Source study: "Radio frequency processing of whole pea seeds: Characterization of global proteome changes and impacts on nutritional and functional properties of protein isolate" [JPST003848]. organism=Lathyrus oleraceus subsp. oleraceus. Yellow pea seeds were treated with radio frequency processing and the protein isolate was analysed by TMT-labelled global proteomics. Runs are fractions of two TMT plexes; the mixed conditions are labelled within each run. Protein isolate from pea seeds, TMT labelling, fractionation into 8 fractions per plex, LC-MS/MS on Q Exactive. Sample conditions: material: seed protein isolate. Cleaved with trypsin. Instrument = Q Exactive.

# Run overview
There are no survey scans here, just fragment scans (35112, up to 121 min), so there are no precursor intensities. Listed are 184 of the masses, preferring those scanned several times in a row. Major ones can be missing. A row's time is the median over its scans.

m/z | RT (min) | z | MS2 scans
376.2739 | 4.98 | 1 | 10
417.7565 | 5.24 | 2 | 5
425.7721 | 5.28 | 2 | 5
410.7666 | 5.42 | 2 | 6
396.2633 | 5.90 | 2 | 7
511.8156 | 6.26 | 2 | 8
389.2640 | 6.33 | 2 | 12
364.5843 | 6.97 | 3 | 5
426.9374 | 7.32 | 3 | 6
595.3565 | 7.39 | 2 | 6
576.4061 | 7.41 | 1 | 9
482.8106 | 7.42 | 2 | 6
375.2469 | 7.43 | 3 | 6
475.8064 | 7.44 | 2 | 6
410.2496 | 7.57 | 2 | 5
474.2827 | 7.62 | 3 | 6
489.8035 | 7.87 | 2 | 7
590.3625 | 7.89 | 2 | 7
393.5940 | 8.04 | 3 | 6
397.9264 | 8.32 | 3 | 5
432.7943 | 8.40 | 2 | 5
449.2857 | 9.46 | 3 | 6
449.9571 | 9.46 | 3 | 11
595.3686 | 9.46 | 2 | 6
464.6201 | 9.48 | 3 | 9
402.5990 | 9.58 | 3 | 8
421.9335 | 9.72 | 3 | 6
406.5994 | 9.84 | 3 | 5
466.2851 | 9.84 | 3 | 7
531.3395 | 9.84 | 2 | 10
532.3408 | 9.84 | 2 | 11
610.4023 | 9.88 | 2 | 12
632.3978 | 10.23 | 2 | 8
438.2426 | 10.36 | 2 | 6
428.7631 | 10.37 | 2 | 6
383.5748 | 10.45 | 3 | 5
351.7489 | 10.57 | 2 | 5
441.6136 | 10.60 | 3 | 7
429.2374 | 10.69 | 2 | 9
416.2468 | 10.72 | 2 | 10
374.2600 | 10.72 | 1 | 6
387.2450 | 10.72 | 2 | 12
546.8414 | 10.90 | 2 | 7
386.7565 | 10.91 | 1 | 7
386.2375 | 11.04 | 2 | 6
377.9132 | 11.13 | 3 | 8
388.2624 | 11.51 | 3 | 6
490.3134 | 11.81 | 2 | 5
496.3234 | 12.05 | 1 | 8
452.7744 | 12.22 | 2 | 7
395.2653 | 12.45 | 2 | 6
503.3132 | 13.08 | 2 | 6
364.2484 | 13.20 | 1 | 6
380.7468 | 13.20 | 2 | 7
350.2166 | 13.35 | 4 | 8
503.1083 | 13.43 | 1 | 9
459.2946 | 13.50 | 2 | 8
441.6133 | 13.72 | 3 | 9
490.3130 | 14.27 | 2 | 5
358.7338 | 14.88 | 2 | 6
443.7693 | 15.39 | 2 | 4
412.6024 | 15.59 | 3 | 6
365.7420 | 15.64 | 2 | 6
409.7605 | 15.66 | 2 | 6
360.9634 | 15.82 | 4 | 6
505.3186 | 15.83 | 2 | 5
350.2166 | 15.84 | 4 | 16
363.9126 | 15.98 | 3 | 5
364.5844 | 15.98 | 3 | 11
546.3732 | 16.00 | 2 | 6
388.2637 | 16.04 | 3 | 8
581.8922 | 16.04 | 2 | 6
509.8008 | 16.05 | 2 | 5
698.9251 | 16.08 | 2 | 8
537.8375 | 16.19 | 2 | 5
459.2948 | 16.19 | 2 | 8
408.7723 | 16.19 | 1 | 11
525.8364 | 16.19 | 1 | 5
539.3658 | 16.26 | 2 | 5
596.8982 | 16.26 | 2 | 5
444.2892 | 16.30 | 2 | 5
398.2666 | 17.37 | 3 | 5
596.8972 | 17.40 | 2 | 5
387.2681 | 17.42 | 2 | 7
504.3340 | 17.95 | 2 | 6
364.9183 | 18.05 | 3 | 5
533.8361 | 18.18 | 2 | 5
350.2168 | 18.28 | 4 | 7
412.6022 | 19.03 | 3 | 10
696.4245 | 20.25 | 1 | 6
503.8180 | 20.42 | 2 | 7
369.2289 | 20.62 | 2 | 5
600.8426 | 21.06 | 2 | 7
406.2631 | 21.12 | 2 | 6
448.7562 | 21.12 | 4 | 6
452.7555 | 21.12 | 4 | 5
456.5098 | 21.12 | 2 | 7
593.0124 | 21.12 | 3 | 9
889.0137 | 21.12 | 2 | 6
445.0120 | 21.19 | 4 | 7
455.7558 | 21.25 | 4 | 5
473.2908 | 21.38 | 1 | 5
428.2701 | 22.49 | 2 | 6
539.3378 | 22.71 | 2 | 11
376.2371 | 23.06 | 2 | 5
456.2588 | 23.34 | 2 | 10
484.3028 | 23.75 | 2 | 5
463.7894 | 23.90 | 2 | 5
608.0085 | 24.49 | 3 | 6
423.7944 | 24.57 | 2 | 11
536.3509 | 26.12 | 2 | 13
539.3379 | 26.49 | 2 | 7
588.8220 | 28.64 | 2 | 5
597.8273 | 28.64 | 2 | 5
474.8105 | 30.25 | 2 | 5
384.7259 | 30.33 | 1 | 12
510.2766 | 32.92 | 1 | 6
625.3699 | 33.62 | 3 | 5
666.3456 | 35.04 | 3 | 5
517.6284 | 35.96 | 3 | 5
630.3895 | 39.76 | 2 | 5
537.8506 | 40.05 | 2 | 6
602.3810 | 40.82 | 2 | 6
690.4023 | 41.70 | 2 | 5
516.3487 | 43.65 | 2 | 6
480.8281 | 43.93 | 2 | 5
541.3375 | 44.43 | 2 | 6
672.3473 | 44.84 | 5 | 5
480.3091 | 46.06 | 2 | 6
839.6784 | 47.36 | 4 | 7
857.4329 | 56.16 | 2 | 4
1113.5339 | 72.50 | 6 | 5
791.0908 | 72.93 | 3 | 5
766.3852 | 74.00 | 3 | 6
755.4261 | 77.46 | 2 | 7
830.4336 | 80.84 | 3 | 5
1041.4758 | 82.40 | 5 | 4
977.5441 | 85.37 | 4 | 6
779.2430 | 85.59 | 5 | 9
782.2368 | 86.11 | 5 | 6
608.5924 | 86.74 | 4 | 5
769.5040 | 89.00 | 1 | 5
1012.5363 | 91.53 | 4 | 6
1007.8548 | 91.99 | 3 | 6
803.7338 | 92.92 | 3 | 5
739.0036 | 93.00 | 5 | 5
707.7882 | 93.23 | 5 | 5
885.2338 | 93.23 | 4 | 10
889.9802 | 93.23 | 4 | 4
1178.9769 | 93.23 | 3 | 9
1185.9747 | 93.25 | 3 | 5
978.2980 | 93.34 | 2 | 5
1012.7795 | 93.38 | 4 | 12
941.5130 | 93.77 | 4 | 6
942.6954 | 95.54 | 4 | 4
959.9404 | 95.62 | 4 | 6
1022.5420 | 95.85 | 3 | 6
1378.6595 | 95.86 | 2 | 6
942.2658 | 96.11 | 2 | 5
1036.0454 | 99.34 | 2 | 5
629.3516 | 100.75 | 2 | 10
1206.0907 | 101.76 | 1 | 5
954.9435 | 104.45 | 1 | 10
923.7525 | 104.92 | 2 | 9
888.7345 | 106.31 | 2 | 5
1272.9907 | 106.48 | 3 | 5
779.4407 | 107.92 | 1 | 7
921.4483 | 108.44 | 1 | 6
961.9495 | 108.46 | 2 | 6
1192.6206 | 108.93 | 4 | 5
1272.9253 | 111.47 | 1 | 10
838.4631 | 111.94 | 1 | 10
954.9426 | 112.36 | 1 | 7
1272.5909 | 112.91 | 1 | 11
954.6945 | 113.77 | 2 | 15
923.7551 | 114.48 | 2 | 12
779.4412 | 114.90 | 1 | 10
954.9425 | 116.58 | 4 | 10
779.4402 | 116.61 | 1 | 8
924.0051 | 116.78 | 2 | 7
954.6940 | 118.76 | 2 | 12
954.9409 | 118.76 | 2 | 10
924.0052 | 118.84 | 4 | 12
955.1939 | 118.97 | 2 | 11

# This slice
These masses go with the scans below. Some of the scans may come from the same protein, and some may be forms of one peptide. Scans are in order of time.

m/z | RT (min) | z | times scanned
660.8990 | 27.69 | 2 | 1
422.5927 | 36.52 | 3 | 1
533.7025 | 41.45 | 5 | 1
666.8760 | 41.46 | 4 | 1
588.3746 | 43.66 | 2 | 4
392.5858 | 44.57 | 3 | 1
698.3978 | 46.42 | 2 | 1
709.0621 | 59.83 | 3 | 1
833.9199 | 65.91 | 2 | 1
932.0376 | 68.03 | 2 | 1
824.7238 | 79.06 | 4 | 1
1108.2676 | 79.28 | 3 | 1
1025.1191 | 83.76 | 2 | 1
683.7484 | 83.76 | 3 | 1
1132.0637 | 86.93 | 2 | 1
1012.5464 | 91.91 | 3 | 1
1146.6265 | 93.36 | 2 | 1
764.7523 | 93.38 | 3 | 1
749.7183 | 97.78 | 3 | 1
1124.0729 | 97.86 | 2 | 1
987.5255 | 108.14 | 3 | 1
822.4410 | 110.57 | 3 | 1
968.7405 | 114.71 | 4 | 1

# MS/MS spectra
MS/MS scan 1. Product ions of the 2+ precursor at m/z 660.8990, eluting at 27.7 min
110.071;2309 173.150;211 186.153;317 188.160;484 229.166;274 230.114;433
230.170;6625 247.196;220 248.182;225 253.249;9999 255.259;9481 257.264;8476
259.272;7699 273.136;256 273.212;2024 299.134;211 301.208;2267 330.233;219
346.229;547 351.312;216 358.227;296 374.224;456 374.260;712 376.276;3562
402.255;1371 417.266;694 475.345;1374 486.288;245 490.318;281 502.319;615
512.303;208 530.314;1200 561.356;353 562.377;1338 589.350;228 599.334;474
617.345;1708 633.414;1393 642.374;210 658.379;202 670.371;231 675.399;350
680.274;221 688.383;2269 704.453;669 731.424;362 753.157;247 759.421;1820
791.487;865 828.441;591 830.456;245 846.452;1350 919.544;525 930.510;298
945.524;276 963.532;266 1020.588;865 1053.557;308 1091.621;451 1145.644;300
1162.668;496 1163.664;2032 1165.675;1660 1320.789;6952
Rank 1: [TMT6plex]-ATQSAASVK[TMT6plex]
Confidence: 99%
Other candidates: none close
Protein: Cytochrome c oxidase subunit 5b-2 (coxVb, Q0KKQ3)
Peak labels: 376.276 y1; 475.345 y2; 562.377 y3; 633.414 y4; 704.453 y5; 791.487 y6; 919.544 y7; 1020.588 y8; 301.208 b1; 402.255 b2; 530.314 b3; 617.345 b4; 688.383 b5; 759.421 b6; 846.452 b7; 945.524 b8; 512.303 b3-H2O; 599.334 b4-H2O; 670.371 b5-H2O; 828.441 b7-H2O; 273.212 a1; 374.260 a2; 502.319 a3; 589.350 a4; 731.424 a6; 1320.789 prec; 230.114 SAA internal; 230.170 cleaved tag

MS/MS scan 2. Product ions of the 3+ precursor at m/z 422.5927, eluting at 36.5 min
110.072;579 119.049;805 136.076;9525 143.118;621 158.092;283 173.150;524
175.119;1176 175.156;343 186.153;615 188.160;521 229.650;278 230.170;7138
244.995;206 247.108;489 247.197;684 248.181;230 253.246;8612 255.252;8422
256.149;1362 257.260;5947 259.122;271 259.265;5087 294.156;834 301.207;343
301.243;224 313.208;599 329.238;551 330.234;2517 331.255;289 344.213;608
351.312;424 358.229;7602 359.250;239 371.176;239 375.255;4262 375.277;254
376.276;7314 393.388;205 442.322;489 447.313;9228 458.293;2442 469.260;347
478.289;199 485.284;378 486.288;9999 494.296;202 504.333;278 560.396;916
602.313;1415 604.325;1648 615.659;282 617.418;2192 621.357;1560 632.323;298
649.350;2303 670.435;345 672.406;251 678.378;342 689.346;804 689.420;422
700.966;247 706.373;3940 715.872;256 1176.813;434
Rank 1: [TMT6plex]-QQYGLAK[TMT6plex]
Confidence: 99%
Other candidates: none close
Protein: DUF3700 domain-containing protein (KIW84_041132, A0A9D4X958)
Peak labels: 376.276 y1; 447.313 y2; 560.396 y3; 617.418 y4; 358.229 b1; 486.288 b2; 649.350 b3; 706.373 b4; 359.250 y1-NH3; 469.260 b2-NH3; 632.323 b3-NH3; 689.346 b4-NH3; 330.234 a1; 458.293 a2; 621.357 a3; 678.378 a4; 136.076 Imm-Y; 230.170 cleaved tag

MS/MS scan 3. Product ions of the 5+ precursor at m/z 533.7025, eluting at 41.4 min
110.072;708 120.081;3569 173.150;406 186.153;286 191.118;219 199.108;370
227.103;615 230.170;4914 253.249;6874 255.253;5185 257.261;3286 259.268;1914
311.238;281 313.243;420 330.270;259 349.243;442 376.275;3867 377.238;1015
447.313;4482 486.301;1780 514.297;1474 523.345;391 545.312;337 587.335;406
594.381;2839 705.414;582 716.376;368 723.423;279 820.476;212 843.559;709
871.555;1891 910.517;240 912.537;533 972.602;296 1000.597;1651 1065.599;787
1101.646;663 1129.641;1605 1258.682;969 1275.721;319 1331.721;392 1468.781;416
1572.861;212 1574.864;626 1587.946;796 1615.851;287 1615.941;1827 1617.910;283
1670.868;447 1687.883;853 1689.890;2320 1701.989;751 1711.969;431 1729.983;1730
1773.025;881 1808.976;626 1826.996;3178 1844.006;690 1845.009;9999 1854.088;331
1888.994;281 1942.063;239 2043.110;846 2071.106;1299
Rank 1: [TMT6plex]-FHK[TMT6plex]EEEK[TMT6plex]NDPEFAK[TMT6plex]
Confidence: 99%
Other candidates: none close
Protein: Phosphoglycerate kinase (KIW84_010284, A0A9D5BBA5)
Peak labels: 376.275 y1; 447.313 y2; 594.381 y3; 723.423 y4; 820.476 y5; 377.238 b1; 514.297 b2; 871.555 b3; 1000.597 b4; 1129.641 b5; 1258.682 b6; 1615.941 b7; 1729.983 b8; 1845.009 b9; 1942.063 b10; 2071.106 b11; 705.414 y4-H2O; 1711.969 b8-H2O; 1826.996 b9-H2O; 349.243 a1; 486.301 a2; 843.559 a3; 972.602 a4; 1101.646 a5; 1587.946 a7; 1701.989 a8; 2043.110 a11; 199.108 PE-CO internal; 227.103 PE internal; 587.335 K[TMT6plex]ND internal; 716.376 EK[TMT6plex]ND internal; 110.072 Imm-H; 120.081 Imm-F; 230.170 cleaved tag

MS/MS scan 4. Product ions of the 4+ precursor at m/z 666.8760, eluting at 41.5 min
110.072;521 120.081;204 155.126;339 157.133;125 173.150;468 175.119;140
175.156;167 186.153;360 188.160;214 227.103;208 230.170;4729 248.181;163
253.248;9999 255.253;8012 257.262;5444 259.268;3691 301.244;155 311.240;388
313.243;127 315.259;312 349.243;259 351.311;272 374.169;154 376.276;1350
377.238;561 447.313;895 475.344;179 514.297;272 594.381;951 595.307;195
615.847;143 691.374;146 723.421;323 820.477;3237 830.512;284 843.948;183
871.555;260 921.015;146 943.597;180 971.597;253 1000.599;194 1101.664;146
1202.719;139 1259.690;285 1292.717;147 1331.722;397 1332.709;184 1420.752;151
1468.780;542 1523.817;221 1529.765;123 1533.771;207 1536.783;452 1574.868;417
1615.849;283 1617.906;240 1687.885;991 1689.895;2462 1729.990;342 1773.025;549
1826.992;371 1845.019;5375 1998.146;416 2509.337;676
The same neutral mass as scan 3, in a different charge state and at about the same time. Recurring here: scan 3's b4, b8, b9, y1, y2, y3, y4 and y5.
Rank 1: [TMT6plex]-FHK[TMT6plex]EEEK[TMT6plex]NDPEFAK[TMT6plex]
Confidence: 99%
Other candidates: none close
Protein: Phosphoglycerate kinase (KIW84_010284, A0A9D5BBA5)
Peak labels: 376.276 y1; 447.313 y2; 594.381 y3; 723.421 y4; 820.477 y5; 377.238 b1; 514.297 b2; 871.555 b3; 1000.599 b4; 1729.990 b8; 1845.019 b9; 1826.992 b9-H2O; 349.243 a1; 374.169 PEF internal; 110.072 Imm-H; 120.081 Imm-F; 230.170 cleaved tag

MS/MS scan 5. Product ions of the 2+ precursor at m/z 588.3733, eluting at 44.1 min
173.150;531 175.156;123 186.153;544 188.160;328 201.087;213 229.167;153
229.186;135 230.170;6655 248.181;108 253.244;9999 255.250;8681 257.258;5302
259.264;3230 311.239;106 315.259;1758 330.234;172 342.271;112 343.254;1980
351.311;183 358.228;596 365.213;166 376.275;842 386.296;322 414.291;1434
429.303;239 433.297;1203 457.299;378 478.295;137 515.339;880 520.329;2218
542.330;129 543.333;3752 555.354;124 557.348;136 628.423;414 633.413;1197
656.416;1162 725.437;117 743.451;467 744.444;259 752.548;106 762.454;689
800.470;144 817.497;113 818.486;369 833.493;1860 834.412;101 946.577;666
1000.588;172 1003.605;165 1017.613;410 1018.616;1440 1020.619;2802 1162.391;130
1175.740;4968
Rank 1: [TMT6plex]-LAEISGK[TMT6plex]
Confidence: 99%
Other candidates: none close
Protein: Phosphoglycerate kinase (KIW84_010284, A0A9D5BBA5)
Peak labels: 376.275 y1; 433.297 y2; 520.329 y3; 633.413 y4; 762.454 y5; 833.493 y6; 343.254 b1; 414.291 b2; 543.333 b3; 656.416 b4; 743.451 b5; 800.470 b6; 744.444 y5-H2O; 725.437 b5-H2O; 315.259 a1; 386.296 a2; 515.339 a3; 628.423 a4; 1175.740 prec; 230.170 cleaved tag

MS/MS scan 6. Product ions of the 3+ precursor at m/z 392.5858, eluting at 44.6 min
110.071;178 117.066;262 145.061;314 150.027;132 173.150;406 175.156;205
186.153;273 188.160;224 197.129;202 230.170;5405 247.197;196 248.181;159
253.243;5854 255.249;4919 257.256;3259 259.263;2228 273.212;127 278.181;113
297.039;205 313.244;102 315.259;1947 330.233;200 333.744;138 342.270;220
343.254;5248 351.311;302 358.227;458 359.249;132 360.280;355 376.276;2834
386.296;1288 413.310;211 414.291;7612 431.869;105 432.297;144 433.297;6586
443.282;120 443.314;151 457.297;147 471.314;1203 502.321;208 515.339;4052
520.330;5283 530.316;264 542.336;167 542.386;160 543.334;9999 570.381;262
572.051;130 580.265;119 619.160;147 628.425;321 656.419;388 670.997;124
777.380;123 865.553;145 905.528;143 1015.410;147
The same neutral mass as scan 5, at another charge and at about the same time. Shared peaks include that scan's b1, b2, b3, b4, y1, y2 and y3.
Rank 1: [TMT6plex]-LAEISGK[TMT6plex]
Confidence: 98%
Other candidates: none close
Protein: Phosphoglycerate kinase (KIW84_010284, A0A9D5BBA5)
Peak labels: 376.276 y1; 433.297 y2; 520.330 y3; 343.254 b1; 414.291 b2; 543.334 b3; 656.419 b4; 359.249 y1-NH3; 502.321 y3-H2O; 315.259 a1; 386.296 a2; 515.339 a3; 628.425 a4; 117.066 SG-CO internal; 145.061 SG internal; 230.170 cleaved tag

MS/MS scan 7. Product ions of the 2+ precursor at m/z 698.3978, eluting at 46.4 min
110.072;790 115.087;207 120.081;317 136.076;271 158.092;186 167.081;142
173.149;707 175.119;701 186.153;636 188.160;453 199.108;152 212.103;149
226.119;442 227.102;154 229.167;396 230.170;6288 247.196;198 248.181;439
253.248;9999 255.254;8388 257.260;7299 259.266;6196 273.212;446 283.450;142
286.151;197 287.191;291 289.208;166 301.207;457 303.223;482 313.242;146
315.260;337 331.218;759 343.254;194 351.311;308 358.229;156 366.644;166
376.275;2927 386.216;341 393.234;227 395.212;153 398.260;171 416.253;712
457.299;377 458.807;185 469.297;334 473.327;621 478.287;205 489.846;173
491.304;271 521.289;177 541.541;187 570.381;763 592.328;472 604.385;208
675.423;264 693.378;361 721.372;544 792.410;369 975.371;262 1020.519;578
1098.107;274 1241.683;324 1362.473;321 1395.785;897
Rank 1: [TMT6plex]-TFNEALDK[TMT6plex]
Confidence: 90%
Other candidates: none close
Protein: Phosphoglycerate kinase (KIW84_010284, A0A9D5BBA5)
Peak labels: 376.275 y1; 491.304 y2; 604.385 y3; 675.423 y4; 331.218 b1; 478.287 b2; 592.328 b3; 721.372 b4; 792.410 b5; 1020.519 b7; 303.223 a1; 693.378 a4; 1395.785 prec; 120.081 Imm-F; 230.170 cleaved tag

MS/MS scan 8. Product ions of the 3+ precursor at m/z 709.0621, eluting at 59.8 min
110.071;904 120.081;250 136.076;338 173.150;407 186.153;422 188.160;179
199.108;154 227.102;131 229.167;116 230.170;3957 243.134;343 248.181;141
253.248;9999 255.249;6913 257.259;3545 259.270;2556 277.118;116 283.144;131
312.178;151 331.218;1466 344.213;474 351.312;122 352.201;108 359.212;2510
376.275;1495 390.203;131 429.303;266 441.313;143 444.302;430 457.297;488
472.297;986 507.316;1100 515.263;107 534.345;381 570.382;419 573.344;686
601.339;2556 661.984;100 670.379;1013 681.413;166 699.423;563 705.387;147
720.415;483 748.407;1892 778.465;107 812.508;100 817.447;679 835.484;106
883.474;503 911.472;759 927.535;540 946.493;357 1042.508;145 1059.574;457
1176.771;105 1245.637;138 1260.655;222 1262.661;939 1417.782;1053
Rank 1: [TMT6plex]-NILEIDHPEGPFGTK[TMT6plex]
Confidence: 90%
Other candidates: none close
Protein: Cytochrome c oxidase subunit 5b-2 (coxVb, Q0KKQ3)
Peak labels: 376.275 y1; 534.345 y3; 681.413 y4; 778.465 y5; 835.484 y6; 344.213 b1; 457.297 b2; 570.382 b3; 699.423 b4; 812.508 b5; 927.535 b6; 429.303 a2; 110.071 Imm-H; 120.081 Imm-F; 230.170 cleaved tag
Likely co-fragmented peptide: [TMT6plex]-ELEFYMK[TMT6plex], charge 2, m/z 709.40; its peaks: 472.297 b2; 507.316 y2; 601.339 b3; 670.379 y3; 748.407 b4; 817.447 y4; 911.472 b5; 946.493 y5; 1042.508 b6; 1059.574 y6

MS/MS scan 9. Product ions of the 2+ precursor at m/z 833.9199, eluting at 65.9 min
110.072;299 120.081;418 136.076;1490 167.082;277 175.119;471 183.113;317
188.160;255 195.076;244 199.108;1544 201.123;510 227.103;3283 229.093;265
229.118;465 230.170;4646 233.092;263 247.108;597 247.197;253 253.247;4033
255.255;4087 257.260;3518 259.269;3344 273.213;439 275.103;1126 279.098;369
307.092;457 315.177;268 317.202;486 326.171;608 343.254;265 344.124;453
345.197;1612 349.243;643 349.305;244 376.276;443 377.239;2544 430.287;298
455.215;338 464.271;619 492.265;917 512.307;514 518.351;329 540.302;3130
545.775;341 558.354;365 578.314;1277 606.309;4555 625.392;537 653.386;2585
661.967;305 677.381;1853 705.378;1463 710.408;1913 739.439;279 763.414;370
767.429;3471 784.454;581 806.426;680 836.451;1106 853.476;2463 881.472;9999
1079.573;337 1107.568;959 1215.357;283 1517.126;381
Rank 1: no peptide assigned

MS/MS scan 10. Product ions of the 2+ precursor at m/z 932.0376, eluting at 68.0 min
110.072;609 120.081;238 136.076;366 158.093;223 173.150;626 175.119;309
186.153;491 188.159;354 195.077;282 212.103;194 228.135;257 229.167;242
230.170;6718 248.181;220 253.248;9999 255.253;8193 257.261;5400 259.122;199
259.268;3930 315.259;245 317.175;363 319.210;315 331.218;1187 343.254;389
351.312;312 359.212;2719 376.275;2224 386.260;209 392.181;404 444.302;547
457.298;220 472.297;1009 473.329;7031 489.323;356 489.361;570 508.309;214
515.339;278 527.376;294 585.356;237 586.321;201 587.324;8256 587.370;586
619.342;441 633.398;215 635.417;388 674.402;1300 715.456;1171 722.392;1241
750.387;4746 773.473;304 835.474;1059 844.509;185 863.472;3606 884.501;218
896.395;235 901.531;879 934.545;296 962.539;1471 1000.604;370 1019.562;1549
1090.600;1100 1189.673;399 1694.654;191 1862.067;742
Rank 1: [TMT6plex]-ELDYLVGAVSNPK[TMT6plex]
Confidence: 99%
Other candidates: none close
Protein: Phosphoglycerate kinase (KIW84_010284, A0A9D5BBA5)
Peak labels: 376.275 y1; 473.329 y2; 587.370 y3; 674.402 y4; 773.473 y5; 844.509 y6; 901.531 y7; 1000.604 y8; 359.212 b1; 472.297 b2; 587.324 b3; 750.387 b4; 863.472 b5; 962.539 b6; 1019.562 b7; 1090.600 b8; 1189.673 b9; 884.501 y7-NH3; 331.218 a1; 444.302 a2; 722.392 a4; 835.474 a5; 934.545 a6; 212.103 NP internal; 228.135 VGA internal; 392.181 LDY internal; 136.076 Imm-Y; 230.170 cleaved tag

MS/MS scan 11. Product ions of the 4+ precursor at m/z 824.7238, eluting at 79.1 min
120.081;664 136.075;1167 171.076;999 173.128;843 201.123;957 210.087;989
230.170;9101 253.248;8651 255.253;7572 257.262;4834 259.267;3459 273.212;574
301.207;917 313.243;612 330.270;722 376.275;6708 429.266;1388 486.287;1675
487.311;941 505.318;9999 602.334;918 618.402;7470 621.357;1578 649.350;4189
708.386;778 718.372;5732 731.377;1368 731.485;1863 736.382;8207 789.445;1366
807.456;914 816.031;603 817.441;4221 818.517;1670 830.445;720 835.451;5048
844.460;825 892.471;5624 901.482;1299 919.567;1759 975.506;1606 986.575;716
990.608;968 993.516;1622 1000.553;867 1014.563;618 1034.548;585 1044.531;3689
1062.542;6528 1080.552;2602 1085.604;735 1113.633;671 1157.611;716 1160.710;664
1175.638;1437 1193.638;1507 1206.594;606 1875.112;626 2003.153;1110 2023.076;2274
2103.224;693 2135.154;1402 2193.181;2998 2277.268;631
Rank 1: [TMT6plex]-AQGYSVGTSLVEEDK[TMT6plex]LGLATSLIEK[TMT6plex]
Confidence: 99%
Other candidates: none close
Protein: Phosphoglycerate kinase (KIW84_010284, A0A9D5BBA5)
Peak labels: 376.275 y1; 505.318 y2; 618.402 y3; 731.485 y4; 818.517 y5; 919.567 y6; 990.608 y7; 1160.710 y9; 816.031 y11++; 1875.112 y13; 2103.224 y15; 301.207 b1; 429.266 b2; 486.287 b3; 649.350 b4; 736.382 b5; 835.451 b6; 892.471 b7; 993.516 b8; 1080.552 b9; 1193.638 b10; 2023.076 b15; 2193.181 b17; 487.311 y2-H2O; 718.372 b5-H2O; 817.441 b6-H2O; 975.506 b8-H2O; 1062.542 b9-H2O; 273.212 a1; 621.357 a4; 708.386 a5; 807.456 a6; 173.128 SL-CO internal; 201.123 SL internal; 602.334 EDK[TMT6plex] internal; 731.377 EEDK[TMT6plex] internal; 136.075 Imm-Y; 230.170 cleaved tag

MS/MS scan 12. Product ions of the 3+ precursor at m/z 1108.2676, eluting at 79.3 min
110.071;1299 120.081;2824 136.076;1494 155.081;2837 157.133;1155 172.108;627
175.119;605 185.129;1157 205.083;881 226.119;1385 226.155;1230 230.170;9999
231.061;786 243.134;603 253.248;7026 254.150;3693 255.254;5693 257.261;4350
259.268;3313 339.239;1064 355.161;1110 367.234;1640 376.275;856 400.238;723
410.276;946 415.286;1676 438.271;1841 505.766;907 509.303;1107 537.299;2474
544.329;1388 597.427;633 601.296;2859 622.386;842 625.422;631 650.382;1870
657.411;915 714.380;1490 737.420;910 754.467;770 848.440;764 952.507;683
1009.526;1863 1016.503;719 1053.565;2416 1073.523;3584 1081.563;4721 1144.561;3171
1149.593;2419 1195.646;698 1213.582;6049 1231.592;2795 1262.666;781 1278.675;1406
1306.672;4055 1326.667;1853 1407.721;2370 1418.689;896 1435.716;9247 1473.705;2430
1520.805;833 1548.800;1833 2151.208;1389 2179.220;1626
Rank 1: [TMT6plex]-M[Oxidation]SHISTGGGASLELLEGK[TMT6plex]PLPGVLALDDA
Confidence: 90%
Other candidates: none close
Protein: Phosphoglycerate kinase (KIW84_010284, A0A9D5BBA5)
Peak labels: 205.083 y2; 601.296 b3; 714.380 b4; 1016.503 b8; 1073.523 b9; 1144.561 b10; 1231.592 b11; 400.238 b2-CH4SO; 537.299 b3-CH4SO; 650.382 b4-CH4SO; 952.507 b8-CH4SO; 1009.526 b9-CH4SO; 1213.582 b11-H2O; 1326.667 b12-H2O; 2179.220 b18-CH4SO; 254.150 PGV internal; 367.234 LPGV internal; 438.271 PGVLA internal; 544.329 EGK[TMT6plex] internal; 625.422 GK[TMT6plex]PL internal; 657.411 LEGK[TMT6plex] internal; 110.071 Imm-H; 230.170 cleaved tag

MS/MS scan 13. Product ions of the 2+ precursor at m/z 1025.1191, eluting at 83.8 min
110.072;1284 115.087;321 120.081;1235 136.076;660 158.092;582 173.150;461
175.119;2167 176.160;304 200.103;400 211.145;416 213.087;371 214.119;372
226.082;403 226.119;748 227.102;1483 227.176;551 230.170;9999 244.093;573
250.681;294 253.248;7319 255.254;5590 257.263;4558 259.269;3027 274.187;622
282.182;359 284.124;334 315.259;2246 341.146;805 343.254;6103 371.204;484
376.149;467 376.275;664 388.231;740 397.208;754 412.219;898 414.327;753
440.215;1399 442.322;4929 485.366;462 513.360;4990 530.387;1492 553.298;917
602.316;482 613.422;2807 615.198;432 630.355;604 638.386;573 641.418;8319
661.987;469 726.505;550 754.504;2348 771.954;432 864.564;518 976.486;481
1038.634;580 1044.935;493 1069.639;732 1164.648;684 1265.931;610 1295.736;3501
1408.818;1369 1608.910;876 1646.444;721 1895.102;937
Rank 1: [TMT6plex]-LVAQIPEGGVLLLENVR
Confidence: 99%
Other candidates: none close
Protein: Phosphoglycerate kinase (KIW84_010284, A0A9D5BBA5)
Peak labels: 175.119 y1; 274.187 y2; 388.231 y3; 630.355 y5; 1069.639 y10; 1295.736 y12; 1408.818 y13; 343.254 b1; 442.322 b2; 513.360 b3; 641.418 b4; 754.504 b5; 158.092 y1-NH3; 371.204 y3-NH3; 315.259 a1; 414.327 a2; 485.366 a3; 613.422 a4; 726.505 a5; 200.103 AQ internal; 211.145 IP internal; 214.119 NV internal; 226.082 EN-H2O internal; 227.102 PE internal; 227.176 LL internal; 244.093 EN internal; 284.124 PEG internal; 341.146 PEGG internal; 397.208 IPEG internal; 440.215 PEGGV internal; 553.298 PEGGVL internal; 230.170 cleaved tag

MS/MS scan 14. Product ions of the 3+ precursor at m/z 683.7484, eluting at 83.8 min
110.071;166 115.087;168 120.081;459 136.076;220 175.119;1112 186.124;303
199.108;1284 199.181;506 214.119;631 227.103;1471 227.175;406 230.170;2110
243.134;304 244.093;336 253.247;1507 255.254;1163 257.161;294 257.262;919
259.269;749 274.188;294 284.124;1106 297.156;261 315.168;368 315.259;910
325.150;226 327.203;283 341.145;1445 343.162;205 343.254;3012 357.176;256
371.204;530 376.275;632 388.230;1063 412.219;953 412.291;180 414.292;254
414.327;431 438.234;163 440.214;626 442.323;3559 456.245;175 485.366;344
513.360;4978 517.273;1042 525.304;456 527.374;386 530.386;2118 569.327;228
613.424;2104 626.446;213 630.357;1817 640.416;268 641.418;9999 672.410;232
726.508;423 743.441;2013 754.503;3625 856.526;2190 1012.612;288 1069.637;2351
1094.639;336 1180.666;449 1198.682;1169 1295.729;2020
The same neutral mass as scan 13, at another charge and at about the same time. Shared peaks include that scan's b4, b5, y1, y2, y3, y5, y10 and y12.
Rank 1: [TMT6plex]-LVAQIPEGGVLLLENVR
Confidence: 99%
Other candidates: none close
Protein: Phosphoglycerate kinase (KIW84_010284, A0A9D5BBA5)
Peak labels: 175.119 y1; 274.188 y2; 388.230 y3; 517.273 y4; 630.357 y5; 743.441 y6; 856.526 y7; 1012.612 y9; 1069.637 y10; 1198.682 y11; 1295.729 y12; 343.254 b1; 442.323 b2; 513.360 b3; 641.418 b4; 754.503 b5; 1094.639 b9; 257.161 y2-NH3; 371.204 y3-NH3; 1180.666 y11-H2O; 315.259 a1; 414.327 a2; 485.366 a3; 613.424 a4; 726.508 a5; 186.124 NV-CO internal; 199.108 PE-CO internal; 199.181 LL-CO internal; 214.119 NV internal; 227.103 PE internal; 227.175 LL internal; 243.134 LE internal; 244.093 EN internal; 284.124 PEG internal; 325.150 ENV-H2O internal; 327.203 GGVL internal; 341.145 PEGG internal; 343.162 ENV internal; 357.176 LEN internal; 440.214 PEGGV internal; 456.245 LENV internal; 230.170 cleaved tag

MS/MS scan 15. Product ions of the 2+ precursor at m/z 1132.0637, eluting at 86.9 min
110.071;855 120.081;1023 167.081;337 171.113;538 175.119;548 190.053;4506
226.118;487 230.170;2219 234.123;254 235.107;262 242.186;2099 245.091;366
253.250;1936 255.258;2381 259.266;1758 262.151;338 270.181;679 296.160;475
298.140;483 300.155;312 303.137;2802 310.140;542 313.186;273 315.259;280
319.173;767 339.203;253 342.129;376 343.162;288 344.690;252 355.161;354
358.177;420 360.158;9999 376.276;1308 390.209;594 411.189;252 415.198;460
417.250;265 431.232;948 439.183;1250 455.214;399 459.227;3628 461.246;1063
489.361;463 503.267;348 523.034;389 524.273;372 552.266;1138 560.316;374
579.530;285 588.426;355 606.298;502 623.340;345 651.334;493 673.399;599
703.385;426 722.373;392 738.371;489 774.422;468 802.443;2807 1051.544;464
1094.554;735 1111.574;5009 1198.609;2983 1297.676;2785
Rank 1: [Acetyl]-M[Oxidation]LGVFSSSVVSPPDELVAAGSR
Confidence: 99%
Other candidates: none close
Protein: DUF3700 domain-containing protein (KIW84_041132, A0A9D4X958)
Peak labels: 175.119 y1; 262.151 y2; 319.173 y3; 390.209 y4; 461.246 y5; 560.316 y6; 673.399 y7; 802.443 y8; 1111.574 y11; 1198.609 y12; 1297.676 y13; 190.053 b1; 303.137 b2; 360.158 b3; 459.227 b4; 606.298 b5; 1094.554 y11-NH3; 296.160 b3-CH4SO; 431.232 a4; 171.113 LG internal; 235.107 FS internal; 270.181 LGV internal; 310.140 PPD internal; 342.129 PDE internal; 417.250 LGVF internal; 439.183 PPDE internal; 455.214 PDEL internal; 552.266 PPDEL internal; 651.334 PPDELV internal; 120.081 Imm-F

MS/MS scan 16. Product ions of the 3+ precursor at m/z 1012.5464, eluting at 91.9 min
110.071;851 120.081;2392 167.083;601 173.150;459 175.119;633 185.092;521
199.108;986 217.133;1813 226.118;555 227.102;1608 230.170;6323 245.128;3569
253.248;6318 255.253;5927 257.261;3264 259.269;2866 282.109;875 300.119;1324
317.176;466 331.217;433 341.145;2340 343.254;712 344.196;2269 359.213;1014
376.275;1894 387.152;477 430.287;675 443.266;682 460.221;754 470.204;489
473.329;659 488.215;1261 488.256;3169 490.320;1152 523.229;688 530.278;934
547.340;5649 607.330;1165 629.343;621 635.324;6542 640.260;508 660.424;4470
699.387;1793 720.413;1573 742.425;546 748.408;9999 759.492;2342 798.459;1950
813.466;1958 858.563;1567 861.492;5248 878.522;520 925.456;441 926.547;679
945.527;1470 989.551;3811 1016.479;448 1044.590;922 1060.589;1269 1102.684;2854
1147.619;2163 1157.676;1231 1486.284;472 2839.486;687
Rank 1: [TMT6plex]-EEFLIQASPSDPENFPFVVLGNK[TMT6plex]
Confidence: 99%
Other candidates: none close
Protein: Ras-related protein Rab7 (KIW84_058214, A0A9D4X5A9)
Peak labels: 376.275 y1; 490.320 y2; 547.340 y3; 660.424 y4; 759.492 y5; 858.563 y6; 1102.684 y8; 359.213 b1; 488.256 b2; 635.324 b3; 748.408 b4; 861.492 b5; 989.551 b6; 1060.589 b7; 1147.619 b8; 331.217 a1; 607.330 a3; 720.413 a4; 167.083 SP-H2O internal; 185.092 SP internal; 199.108 PE-CO internal; 217.133 FP-CO internal; 227.102 PE internal; 245.128 FP internal; 282.109 PSD-H2O internal; 300.119 PSD internal; 341.145 PEN internal; 344.196 PFV internal; 387.152 SPSD internal; 443.266 PFVV internal; 488.215 PENF internal; 640.260 PSDPEN internal; 120.081 Imm-F; 230.170 cleaved tag
Likely co-fragmented peptide: [TMT6plex]-LSPGDVFVIPAGHPVAINASSDLNLIGFGINAENNER, charge 4, m/z 1012.54; its peaks: 175.119 y1; 430.287 b2; 699.387 b5; 798.459 b6; 945.527 b7; 1016.479 y9; 1044.590 b8; 1157.676 b9

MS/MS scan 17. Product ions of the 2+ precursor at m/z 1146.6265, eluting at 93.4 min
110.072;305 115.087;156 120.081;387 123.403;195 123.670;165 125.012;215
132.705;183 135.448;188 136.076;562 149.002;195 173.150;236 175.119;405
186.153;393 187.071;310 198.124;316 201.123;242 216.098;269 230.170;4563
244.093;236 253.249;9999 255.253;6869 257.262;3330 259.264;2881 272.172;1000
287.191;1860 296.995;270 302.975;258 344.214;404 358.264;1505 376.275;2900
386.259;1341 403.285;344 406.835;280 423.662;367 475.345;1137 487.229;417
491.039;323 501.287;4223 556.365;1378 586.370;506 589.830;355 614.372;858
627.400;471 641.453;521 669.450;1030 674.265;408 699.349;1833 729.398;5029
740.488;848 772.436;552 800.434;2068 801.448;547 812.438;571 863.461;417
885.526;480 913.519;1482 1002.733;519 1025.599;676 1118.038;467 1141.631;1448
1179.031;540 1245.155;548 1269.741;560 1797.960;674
Rank 1: [TMT6plex]-GVDLDALLDMSTDELVK[TMT6plex]
Confidence: 99%
Other candidates: none close
Protein: 40S ribosomal protein S15-4 (KIW84_061584, A0A9D4W5F4)
Peak labels: 376.275 y1; 475.345 y2; 287.191 b1; 386.259 b2; 501.287 b3; 614.372 b4; 729.398 b5; 800.434 b6; 913.519 b7; 1141.631 b9; 358.264 a2; 772.436 a6; 885.526 a7; 230.170 cleaved tag

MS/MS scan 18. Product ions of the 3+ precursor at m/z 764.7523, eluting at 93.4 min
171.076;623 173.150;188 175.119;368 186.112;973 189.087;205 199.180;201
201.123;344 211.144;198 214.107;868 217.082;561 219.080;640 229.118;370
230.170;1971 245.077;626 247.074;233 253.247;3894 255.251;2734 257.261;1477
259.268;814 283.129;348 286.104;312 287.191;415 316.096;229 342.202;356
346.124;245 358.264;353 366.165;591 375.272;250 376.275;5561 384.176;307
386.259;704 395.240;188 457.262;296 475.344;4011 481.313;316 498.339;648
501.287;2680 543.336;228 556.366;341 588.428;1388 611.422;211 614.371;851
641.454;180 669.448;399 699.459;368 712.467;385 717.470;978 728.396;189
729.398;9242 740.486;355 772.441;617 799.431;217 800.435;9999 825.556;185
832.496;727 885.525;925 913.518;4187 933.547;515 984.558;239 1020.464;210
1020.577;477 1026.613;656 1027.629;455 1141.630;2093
Same neutral mass as scan 17, in a different charge state and at about the same time. Shared peaks include scan 17's b3, b4, b5, b6, b7, b9, y1 and y2.
Rank 1: [TMT6plex]-GVDLDALLDMSTDELVK[TMT6plex]
Confidence: 99%
Other candidates: none close
Protein: 40S ribosomal protein S15-4 (KIW84_061584, A0A9D4W5F4)
Peak labels: 376.275 y1; 475.344 y2; 588.428 y3; 717.470 y4; 832.496 y5; 933.547 y6; 1020.577 y7; 287.191 b1; 386.259 b2; 501.287 b3; 614.371 b4; 729.398 b5; 800.435 b6; 913.518 b7; 1141.630 b9; 699.459 y4-H2O; 358.264 a2; 772.441 a6; 885.525 a7; 171.076 ST-H2O internal; 189.087 ST internal; 201.123 DL-CO internal; 217.082 TD internal; 219.080 MS internal; 229.118 DL internal; 245.077 DE internal; 247.074 DM internal; 342.202 LLD internal; 346.124 TDE internal; 230.170 cleaved tag

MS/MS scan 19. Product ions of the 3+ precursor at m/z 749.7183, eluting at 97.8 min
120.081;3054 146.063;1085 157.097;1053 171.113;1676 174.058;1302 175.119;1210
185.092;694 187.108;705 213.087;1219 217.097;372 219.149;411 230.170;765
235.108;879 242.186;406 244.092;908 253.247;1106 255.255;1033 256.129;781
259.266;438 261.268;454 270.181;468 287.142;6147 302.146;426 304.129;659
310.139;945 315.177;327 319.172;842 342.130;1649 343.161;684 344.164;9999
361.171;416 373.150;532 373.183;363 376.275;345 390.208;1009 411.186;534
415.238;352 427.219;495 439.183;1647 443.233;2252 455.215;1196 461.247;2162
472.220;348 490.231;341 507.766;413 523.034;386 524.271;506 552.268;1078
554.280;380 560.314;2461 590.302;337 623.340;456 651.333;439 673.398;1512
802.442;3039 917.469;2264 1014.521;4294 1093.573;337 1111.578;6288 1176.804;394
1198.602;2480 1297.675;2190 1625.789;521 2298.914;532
Relative to scan 15, the neutral mass is about 15.98 Da lighter. The peaks in common include that scan's y4, y5, y6, y7, y8, y11, y12 and y13.
Rank 1: [Acetyl]-MLGVFSSSVVSPPDELVAAGSR
Confidence: 99%
Other candidates: none close
Protein: DUF3700 domain-containing protein (KIW84_041132, A0A9D4X958)
Peak labels: 175.119 y1; 319.172 y3; 390.208 y4; 461.247 y5; 560.314 y6; 673.398 y7; 802.442 y8; 917.469 y9; 1014.521 y10; 507.766 y10++; 1111.578 y11; 1198.602 y12; 1297.675 y13; 174.058 b1; 287.142 b2; 344.164 b3; 443.233 b4; 590.302 b5; 302.146 y3-NH3; 373.183 y4-NH3; 1093.573 y11-H2O; 146.063 a1; 415.238 a4; 157.097 GV internal; 171.113 LG internal; 185.092 SP internal; 187.108 SV internal; 213.087 PD internal; 217.097 FS-H2O internal; 235.108 FS internal; 270.181 LGV internal; 310.139 PPD internal; 342.130 PDE internal; 361.171 SSSV internal; 439.183 PPDE internal; 455.215 PDEL internal; 552.268 PPDEL internal; 554.280 PDELV internal; 651.333 PPDELV internal; 120.081 Imm-F

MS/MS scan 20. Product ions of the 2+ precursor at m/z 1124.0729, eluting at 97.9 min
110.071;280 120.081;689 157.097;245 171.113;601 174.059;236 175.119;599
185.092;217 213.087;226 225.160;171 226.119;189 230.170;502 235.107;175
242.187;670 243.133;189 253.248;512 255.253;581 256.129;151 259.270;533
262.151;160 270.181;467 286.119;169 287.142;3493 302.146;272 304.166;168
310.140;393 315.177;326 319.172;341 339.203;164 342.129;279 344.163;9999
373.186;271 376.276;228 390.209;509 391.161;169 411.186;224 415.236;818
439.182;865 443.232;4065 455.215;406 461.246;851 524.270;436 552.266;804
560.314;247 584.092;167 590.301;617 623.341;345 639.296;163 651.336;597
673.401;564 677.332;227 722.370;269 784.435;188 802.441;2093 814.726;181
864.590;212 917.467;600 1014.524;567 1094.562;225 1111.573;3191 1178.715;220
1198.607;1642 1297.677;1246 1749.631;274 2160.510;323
Same neutral mass as scan 19, at another charge and at about the same time. The peaks in common include scan 19's y6, y7, y8, y9, y10, y11, y12 and y13.
Rank 1: [Acetyl]-MLGVFSSSVVSPPDELVAAGSR
Confidence: 99%
Other candidates: none close
Protein: DUF3700 domain-containing protein (KIW84_041132, A0A9D4X958)
Peak labels: 175.119 y1; 262.151 y2; 319.172 y3; 390.209 y4; 461.246 y5; 560.314 y6; 673.401 y7; 802.441 y8; 917.467 y9; 1014.524 y10; 1111.573 y11; 1198.607 y12; 1297.677 y13; 174.059 b1; 287.142 b2; 344.163 b3; 443.232 b4; 590.301 b5; 677.332 b6; 302.146 y3-NH3; 373.186 y4-NH3; 784.435 y8-H2O; 415.236 a4; 157.097 GV internal; 171.113 LG internal; 185.092 SP internal; 213.087 PD internal; 235.107 FS internal; 243.133 EL internal; 270.181 LGV internal; 304.166 GVF internal; 310.140 PPD internal; 342.129 PDE internal; 439.182 PPDE internal; 455.215 PDEL internal; 552.266 PPDEL internal; 651.336 PPDELV internal; 120.081 Imm-F

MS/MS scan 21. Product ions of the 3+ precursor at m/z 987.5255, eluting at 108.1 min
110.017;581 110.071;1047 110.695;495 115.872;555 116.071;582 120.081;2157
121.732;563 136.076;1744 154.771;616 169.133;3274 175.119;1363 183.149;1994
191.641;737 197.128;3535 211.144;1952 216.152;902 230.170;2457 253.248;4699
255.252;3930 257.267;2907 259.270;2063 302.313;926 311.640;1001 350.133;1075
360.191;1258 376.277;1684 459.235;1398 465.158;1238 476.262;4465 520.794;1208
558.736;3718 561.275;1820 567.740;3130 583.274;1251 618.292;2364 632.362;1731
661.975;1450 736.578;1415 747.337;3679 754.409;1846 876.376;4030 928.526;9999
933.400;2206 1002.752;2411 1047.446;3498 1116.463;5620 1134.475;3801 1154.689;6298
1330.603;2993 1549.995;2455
Rank 1: [TMT6plex]-DSEGEEGNSPVIYTVLLPLLEGPFR
Confidence: 99%
Other candidates: none close
Protein: galactinol--sucrose galactosyltransferase (KIW84_032475, A0A9D5B1Q8)
Peak labels: 175.119 y1; 476.262 y4; 928.526 y8; 1154.689 y10; 561.275 b3; 618.292 b4; 747.337 b5; 876.376 b6; 933.400 b7; 1047.446 b8; 1134.475 b9; 1330.603 b11; 459.235 y4-NH3; 1116.463 b9-H2O; 169.133 PV-CO internal; 183.149 LP-CO internal; 197.128 PV internal; 211.144 LP internal; 120.081 Imm-F; 136.076 Imm-Y; 230.170 cleaved tag

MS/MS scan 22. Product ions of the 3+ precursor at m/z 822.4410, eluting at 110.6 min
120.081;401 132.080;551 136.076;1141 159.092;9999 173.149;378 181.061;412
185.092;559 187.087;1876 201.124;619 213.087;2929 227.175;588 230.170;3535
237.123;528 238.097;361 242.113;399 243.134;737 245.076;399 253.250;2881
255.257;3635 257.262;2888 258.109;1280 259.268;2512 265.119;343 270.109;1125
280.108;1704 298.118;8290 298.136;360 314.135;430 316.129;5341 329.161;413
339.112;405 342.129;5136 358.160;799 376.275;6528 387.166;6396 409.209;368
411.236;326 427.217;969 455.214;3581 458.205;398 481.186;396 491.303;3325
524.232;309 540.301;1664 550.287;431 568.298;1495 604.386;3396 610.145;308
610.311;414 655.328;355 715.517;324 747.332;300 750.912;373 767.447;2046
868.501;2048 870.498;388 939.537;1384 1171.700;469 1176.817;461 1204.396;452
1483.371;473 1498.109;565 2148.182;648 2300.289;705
Rank 1: [Acetyl]-SWAAPDELLLSTSLATYLDK[TMT6plex]
Confidence: 90%
Other candidates: none close
Protein: U6 snRNA-associated Sm-like protein LSm1 (LSM1, A0A9D5BL01)
Peak labels: 376.275 y1; 491.303 y2; 604.386 y3; 767.447 y4; 868.501 y5; 939.537 y6; 316.129 b2; 387.166 b3; 458.205 b4; 298.118 b2-H2O; 185.092 PD-CO internal; 201.124 LS internal; 213.087 PD internal; 227.175 LL internal; 237.123 TY-CO internal; 243.134 EL internal; 245.076 DE internal; 265.119 TY internal; 329.161 WAA internal; 342.129 PDE internal; 358.160 DEL internal; 455.214 PDEL internal; 568.298 PDELL internal; 136.076 Imm-Y; 159.092 Imm-W; 230.170 cleaved tag

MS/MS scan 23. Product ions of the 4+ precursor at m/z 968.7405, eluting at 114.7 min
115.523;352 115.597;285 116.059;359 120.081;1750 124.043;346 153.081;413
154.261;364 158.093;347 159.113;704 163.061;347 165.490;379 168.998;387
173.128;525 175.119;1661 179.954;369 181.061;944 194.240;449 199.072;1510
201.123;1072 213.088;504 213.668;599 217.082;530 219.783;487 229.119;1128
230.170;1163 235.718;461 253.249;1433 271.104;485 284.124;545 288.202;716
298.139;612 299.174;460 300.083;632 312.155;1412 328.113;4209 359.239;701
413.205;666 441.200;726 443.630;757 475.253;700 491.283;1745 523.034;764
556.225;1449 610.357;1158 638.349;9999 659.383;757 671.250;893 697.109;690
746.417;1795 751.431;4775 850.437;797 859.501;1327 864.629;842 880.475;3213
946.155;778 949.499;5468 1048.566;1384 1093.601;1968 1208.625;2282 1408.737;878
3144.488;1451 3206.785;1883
Rank 1: [TMT6plex]-FGGFIESVIDAPDDIDDSILDTVDSFLSNSVALR
Confidence: 90%
Other candidates: none close
Protein: Lipoxygenase (loxN2, Q14ST8)
Peak labels: 175.119 y1; 288.202 y2; 359.239 y3; 659.383 y6; 746.417 y7; 859.501 y8; 1093.601 y10; 1208.625 y11; 1408.737 y13; 491.283 b3; 638.349 b4; 751.431 b5; 880.475 b6; 158.093 y1-NH3; 949.499 b7-H2O; 1048.566 b8-H2O; 610.357 a4; 173.128 SI-CO internal; 199.072 ES-H2O internal; 201.123 SI internal; 213.088 PD internal; 217.082 ES internal; 229.119 ID internal; 284.124 DAP internal; 328.113 PDD internal; 441.200 PDDI internal; 556.225 PDDID internal; 671.250 PDDIDD internal; 120.081 Imm-F; 230.170 cleaved tag

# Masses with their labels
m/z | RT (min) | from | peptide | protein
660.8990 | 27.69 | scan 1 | [TMT6plex]-ATQSAASVK[TMT6plex] | coxVb
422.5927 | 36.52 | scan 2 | [TMT6plex]-QQYGLAK[TMT6plex] | DUF3700 domain-containing protein (A0A9D4X958)
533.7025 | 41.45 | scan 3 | [TMT6plex]-FHK[TMT6plex]EEEK[TMT6plex]NDPEFAK[TMT6plex] | Phosphoglycerate kinase (A0A9D5BBA5)
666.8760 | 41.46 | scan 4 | [TMT6plex]-FHK[TMT6plex]EEEK[TMT6plex]NDPEFAK[TMT6plex] | Phosphoglycerate kinase (A0A9D5BBA5)
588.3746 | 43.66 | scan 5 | [TMT6plex]-LAEISGK[TMT6plex] | Phosphoglycerate kinase (A0A9D5BBA5)
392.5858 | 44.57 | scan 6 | [TMT6plex]-LAEISGK[TMT6plex] | Phosphoglycerate kinase (A0A9D5BBA5)
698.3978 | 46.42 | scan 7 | [TMT6plex]-TFNEALDK[TMT6plex] | Phosphoglycerate kinase (A0A9D5BBA5)
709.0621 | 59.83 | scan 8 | [TMT6plex]-NILEIDHPEGPFGTK[TMT6plex] | coxVb
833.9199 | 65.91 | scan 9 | unlabelled | -
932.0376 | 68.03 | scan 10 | [TMT6plex]-ELDYLVGAVSNPK[TMT6plex] | Phosphoglycerate kinase (A0A9D5BBA5)
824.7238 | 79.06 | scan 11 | [TMT6plex]-AQGYSVGTSLVEEDK[TMT6plex]LGLATSLIEK[TMT6plex] | Phosphoglycerate kinase (A0A9D5BBA5)
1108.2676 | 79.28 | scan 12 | [TMT6plex]-M[Oxidation]SHISTGGGASLELLEGK[TMT6plex]PLPGVLALDDA | Phosphoglycerate kinase (A0A9D5BBA5)
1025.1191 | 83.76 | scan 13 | [TMT6plex]-LVAQIPEGGVLLLENVR | Phosphoglycerate kinase (A0A9D5BBA5)
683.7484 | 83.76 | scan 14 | [TMT6plex]-LVAQIPEGGVLLLENVR | Phosphoglycerate kinase (A0A9D5BBA5)
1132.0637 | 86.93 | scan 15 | [Acetyl]-M[Oxidation]LGVFSSSVVSPPDELVAAGSR | DUF3700 domain-containing protein (A0A9D4X958)
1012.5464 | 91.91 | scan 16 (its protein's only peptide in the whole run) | [TMT6plex]-EEFLIQASPSDPENFPFVVLGNK[TMT6plex] | Ras-related protein Rab7 (A0A9D4X5A9) (rests on one peptide)
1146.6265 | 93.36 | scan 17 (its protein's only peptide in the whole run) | [TMT6plex]-GVDLDALLDMSTDELVK[TMT6plex] | 40S ribosomal protein S15-4 (A0A9D4W5F4) (rests on one peptide)
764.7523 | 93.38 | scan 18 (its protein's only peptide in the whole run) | [TMT6plex]-GVDLDALLDMSTDELVK[TMT6plex] | 40S ribosomal protein S15-4 (A0A9D4W5F4) (rests on one peptide)
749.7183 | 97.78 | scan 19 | [Acetyl]-MLGVFSSSVVSPPDELVAAGSR | DUF3700 domain-containing protein (A0A9D4X958)
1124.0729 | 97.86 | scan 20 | [Acetyl]-MLGVFSSSVVSPPDELVAAGSR | DUF3700 domain-containing protein (A0A9D4X958)
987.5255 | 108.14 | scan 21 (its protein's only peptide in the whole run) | [TMT6plex]-DSEGEEGNSPVIYTVLLPLLEGPFR | galactinol--sucrose galactosyltransferase (A0A9D5B1Q8) (rests on one peptide)
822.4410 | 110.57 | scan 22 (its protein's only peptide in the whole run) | [Acetyl]-SWAAPDELLLSTSLATYLDK[TMT6plex] | LSM1 (rests on one peptide)
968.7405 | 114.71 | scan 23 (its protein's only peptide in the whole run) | [TMT6plex]-FGGFIESVIDAPDDIDDSILDTVDSFLSNSVALR | loxN2 (rests on one peptide)

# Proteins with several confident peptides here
- Scans 1 and 8: 2 peptides of Cytochrome c oxidase subunit 5b-2 (coxVb, Q0KKQ3). These scans cover residues 39-47 and 73-87 of its 150 residues.
- Scans 2, 15, 19 and 20: 2 peptides of DUF3700 domain-containing protein (KIW84_041132, A0A9D4X958). These scans cover residues 1-22 and 92-98 of its 236 residues.
- Scans 3, 4, 5, 6, 7, 10, 11, 12, 13 and 14: 7 peptides of Phosphoglycerate kinase (KIW84_010284, A0A9D5BBA5). These scans cover residues 200-230, 273-285, 327-351, 401-408, 437-443 and 467-495 of its 495 residues.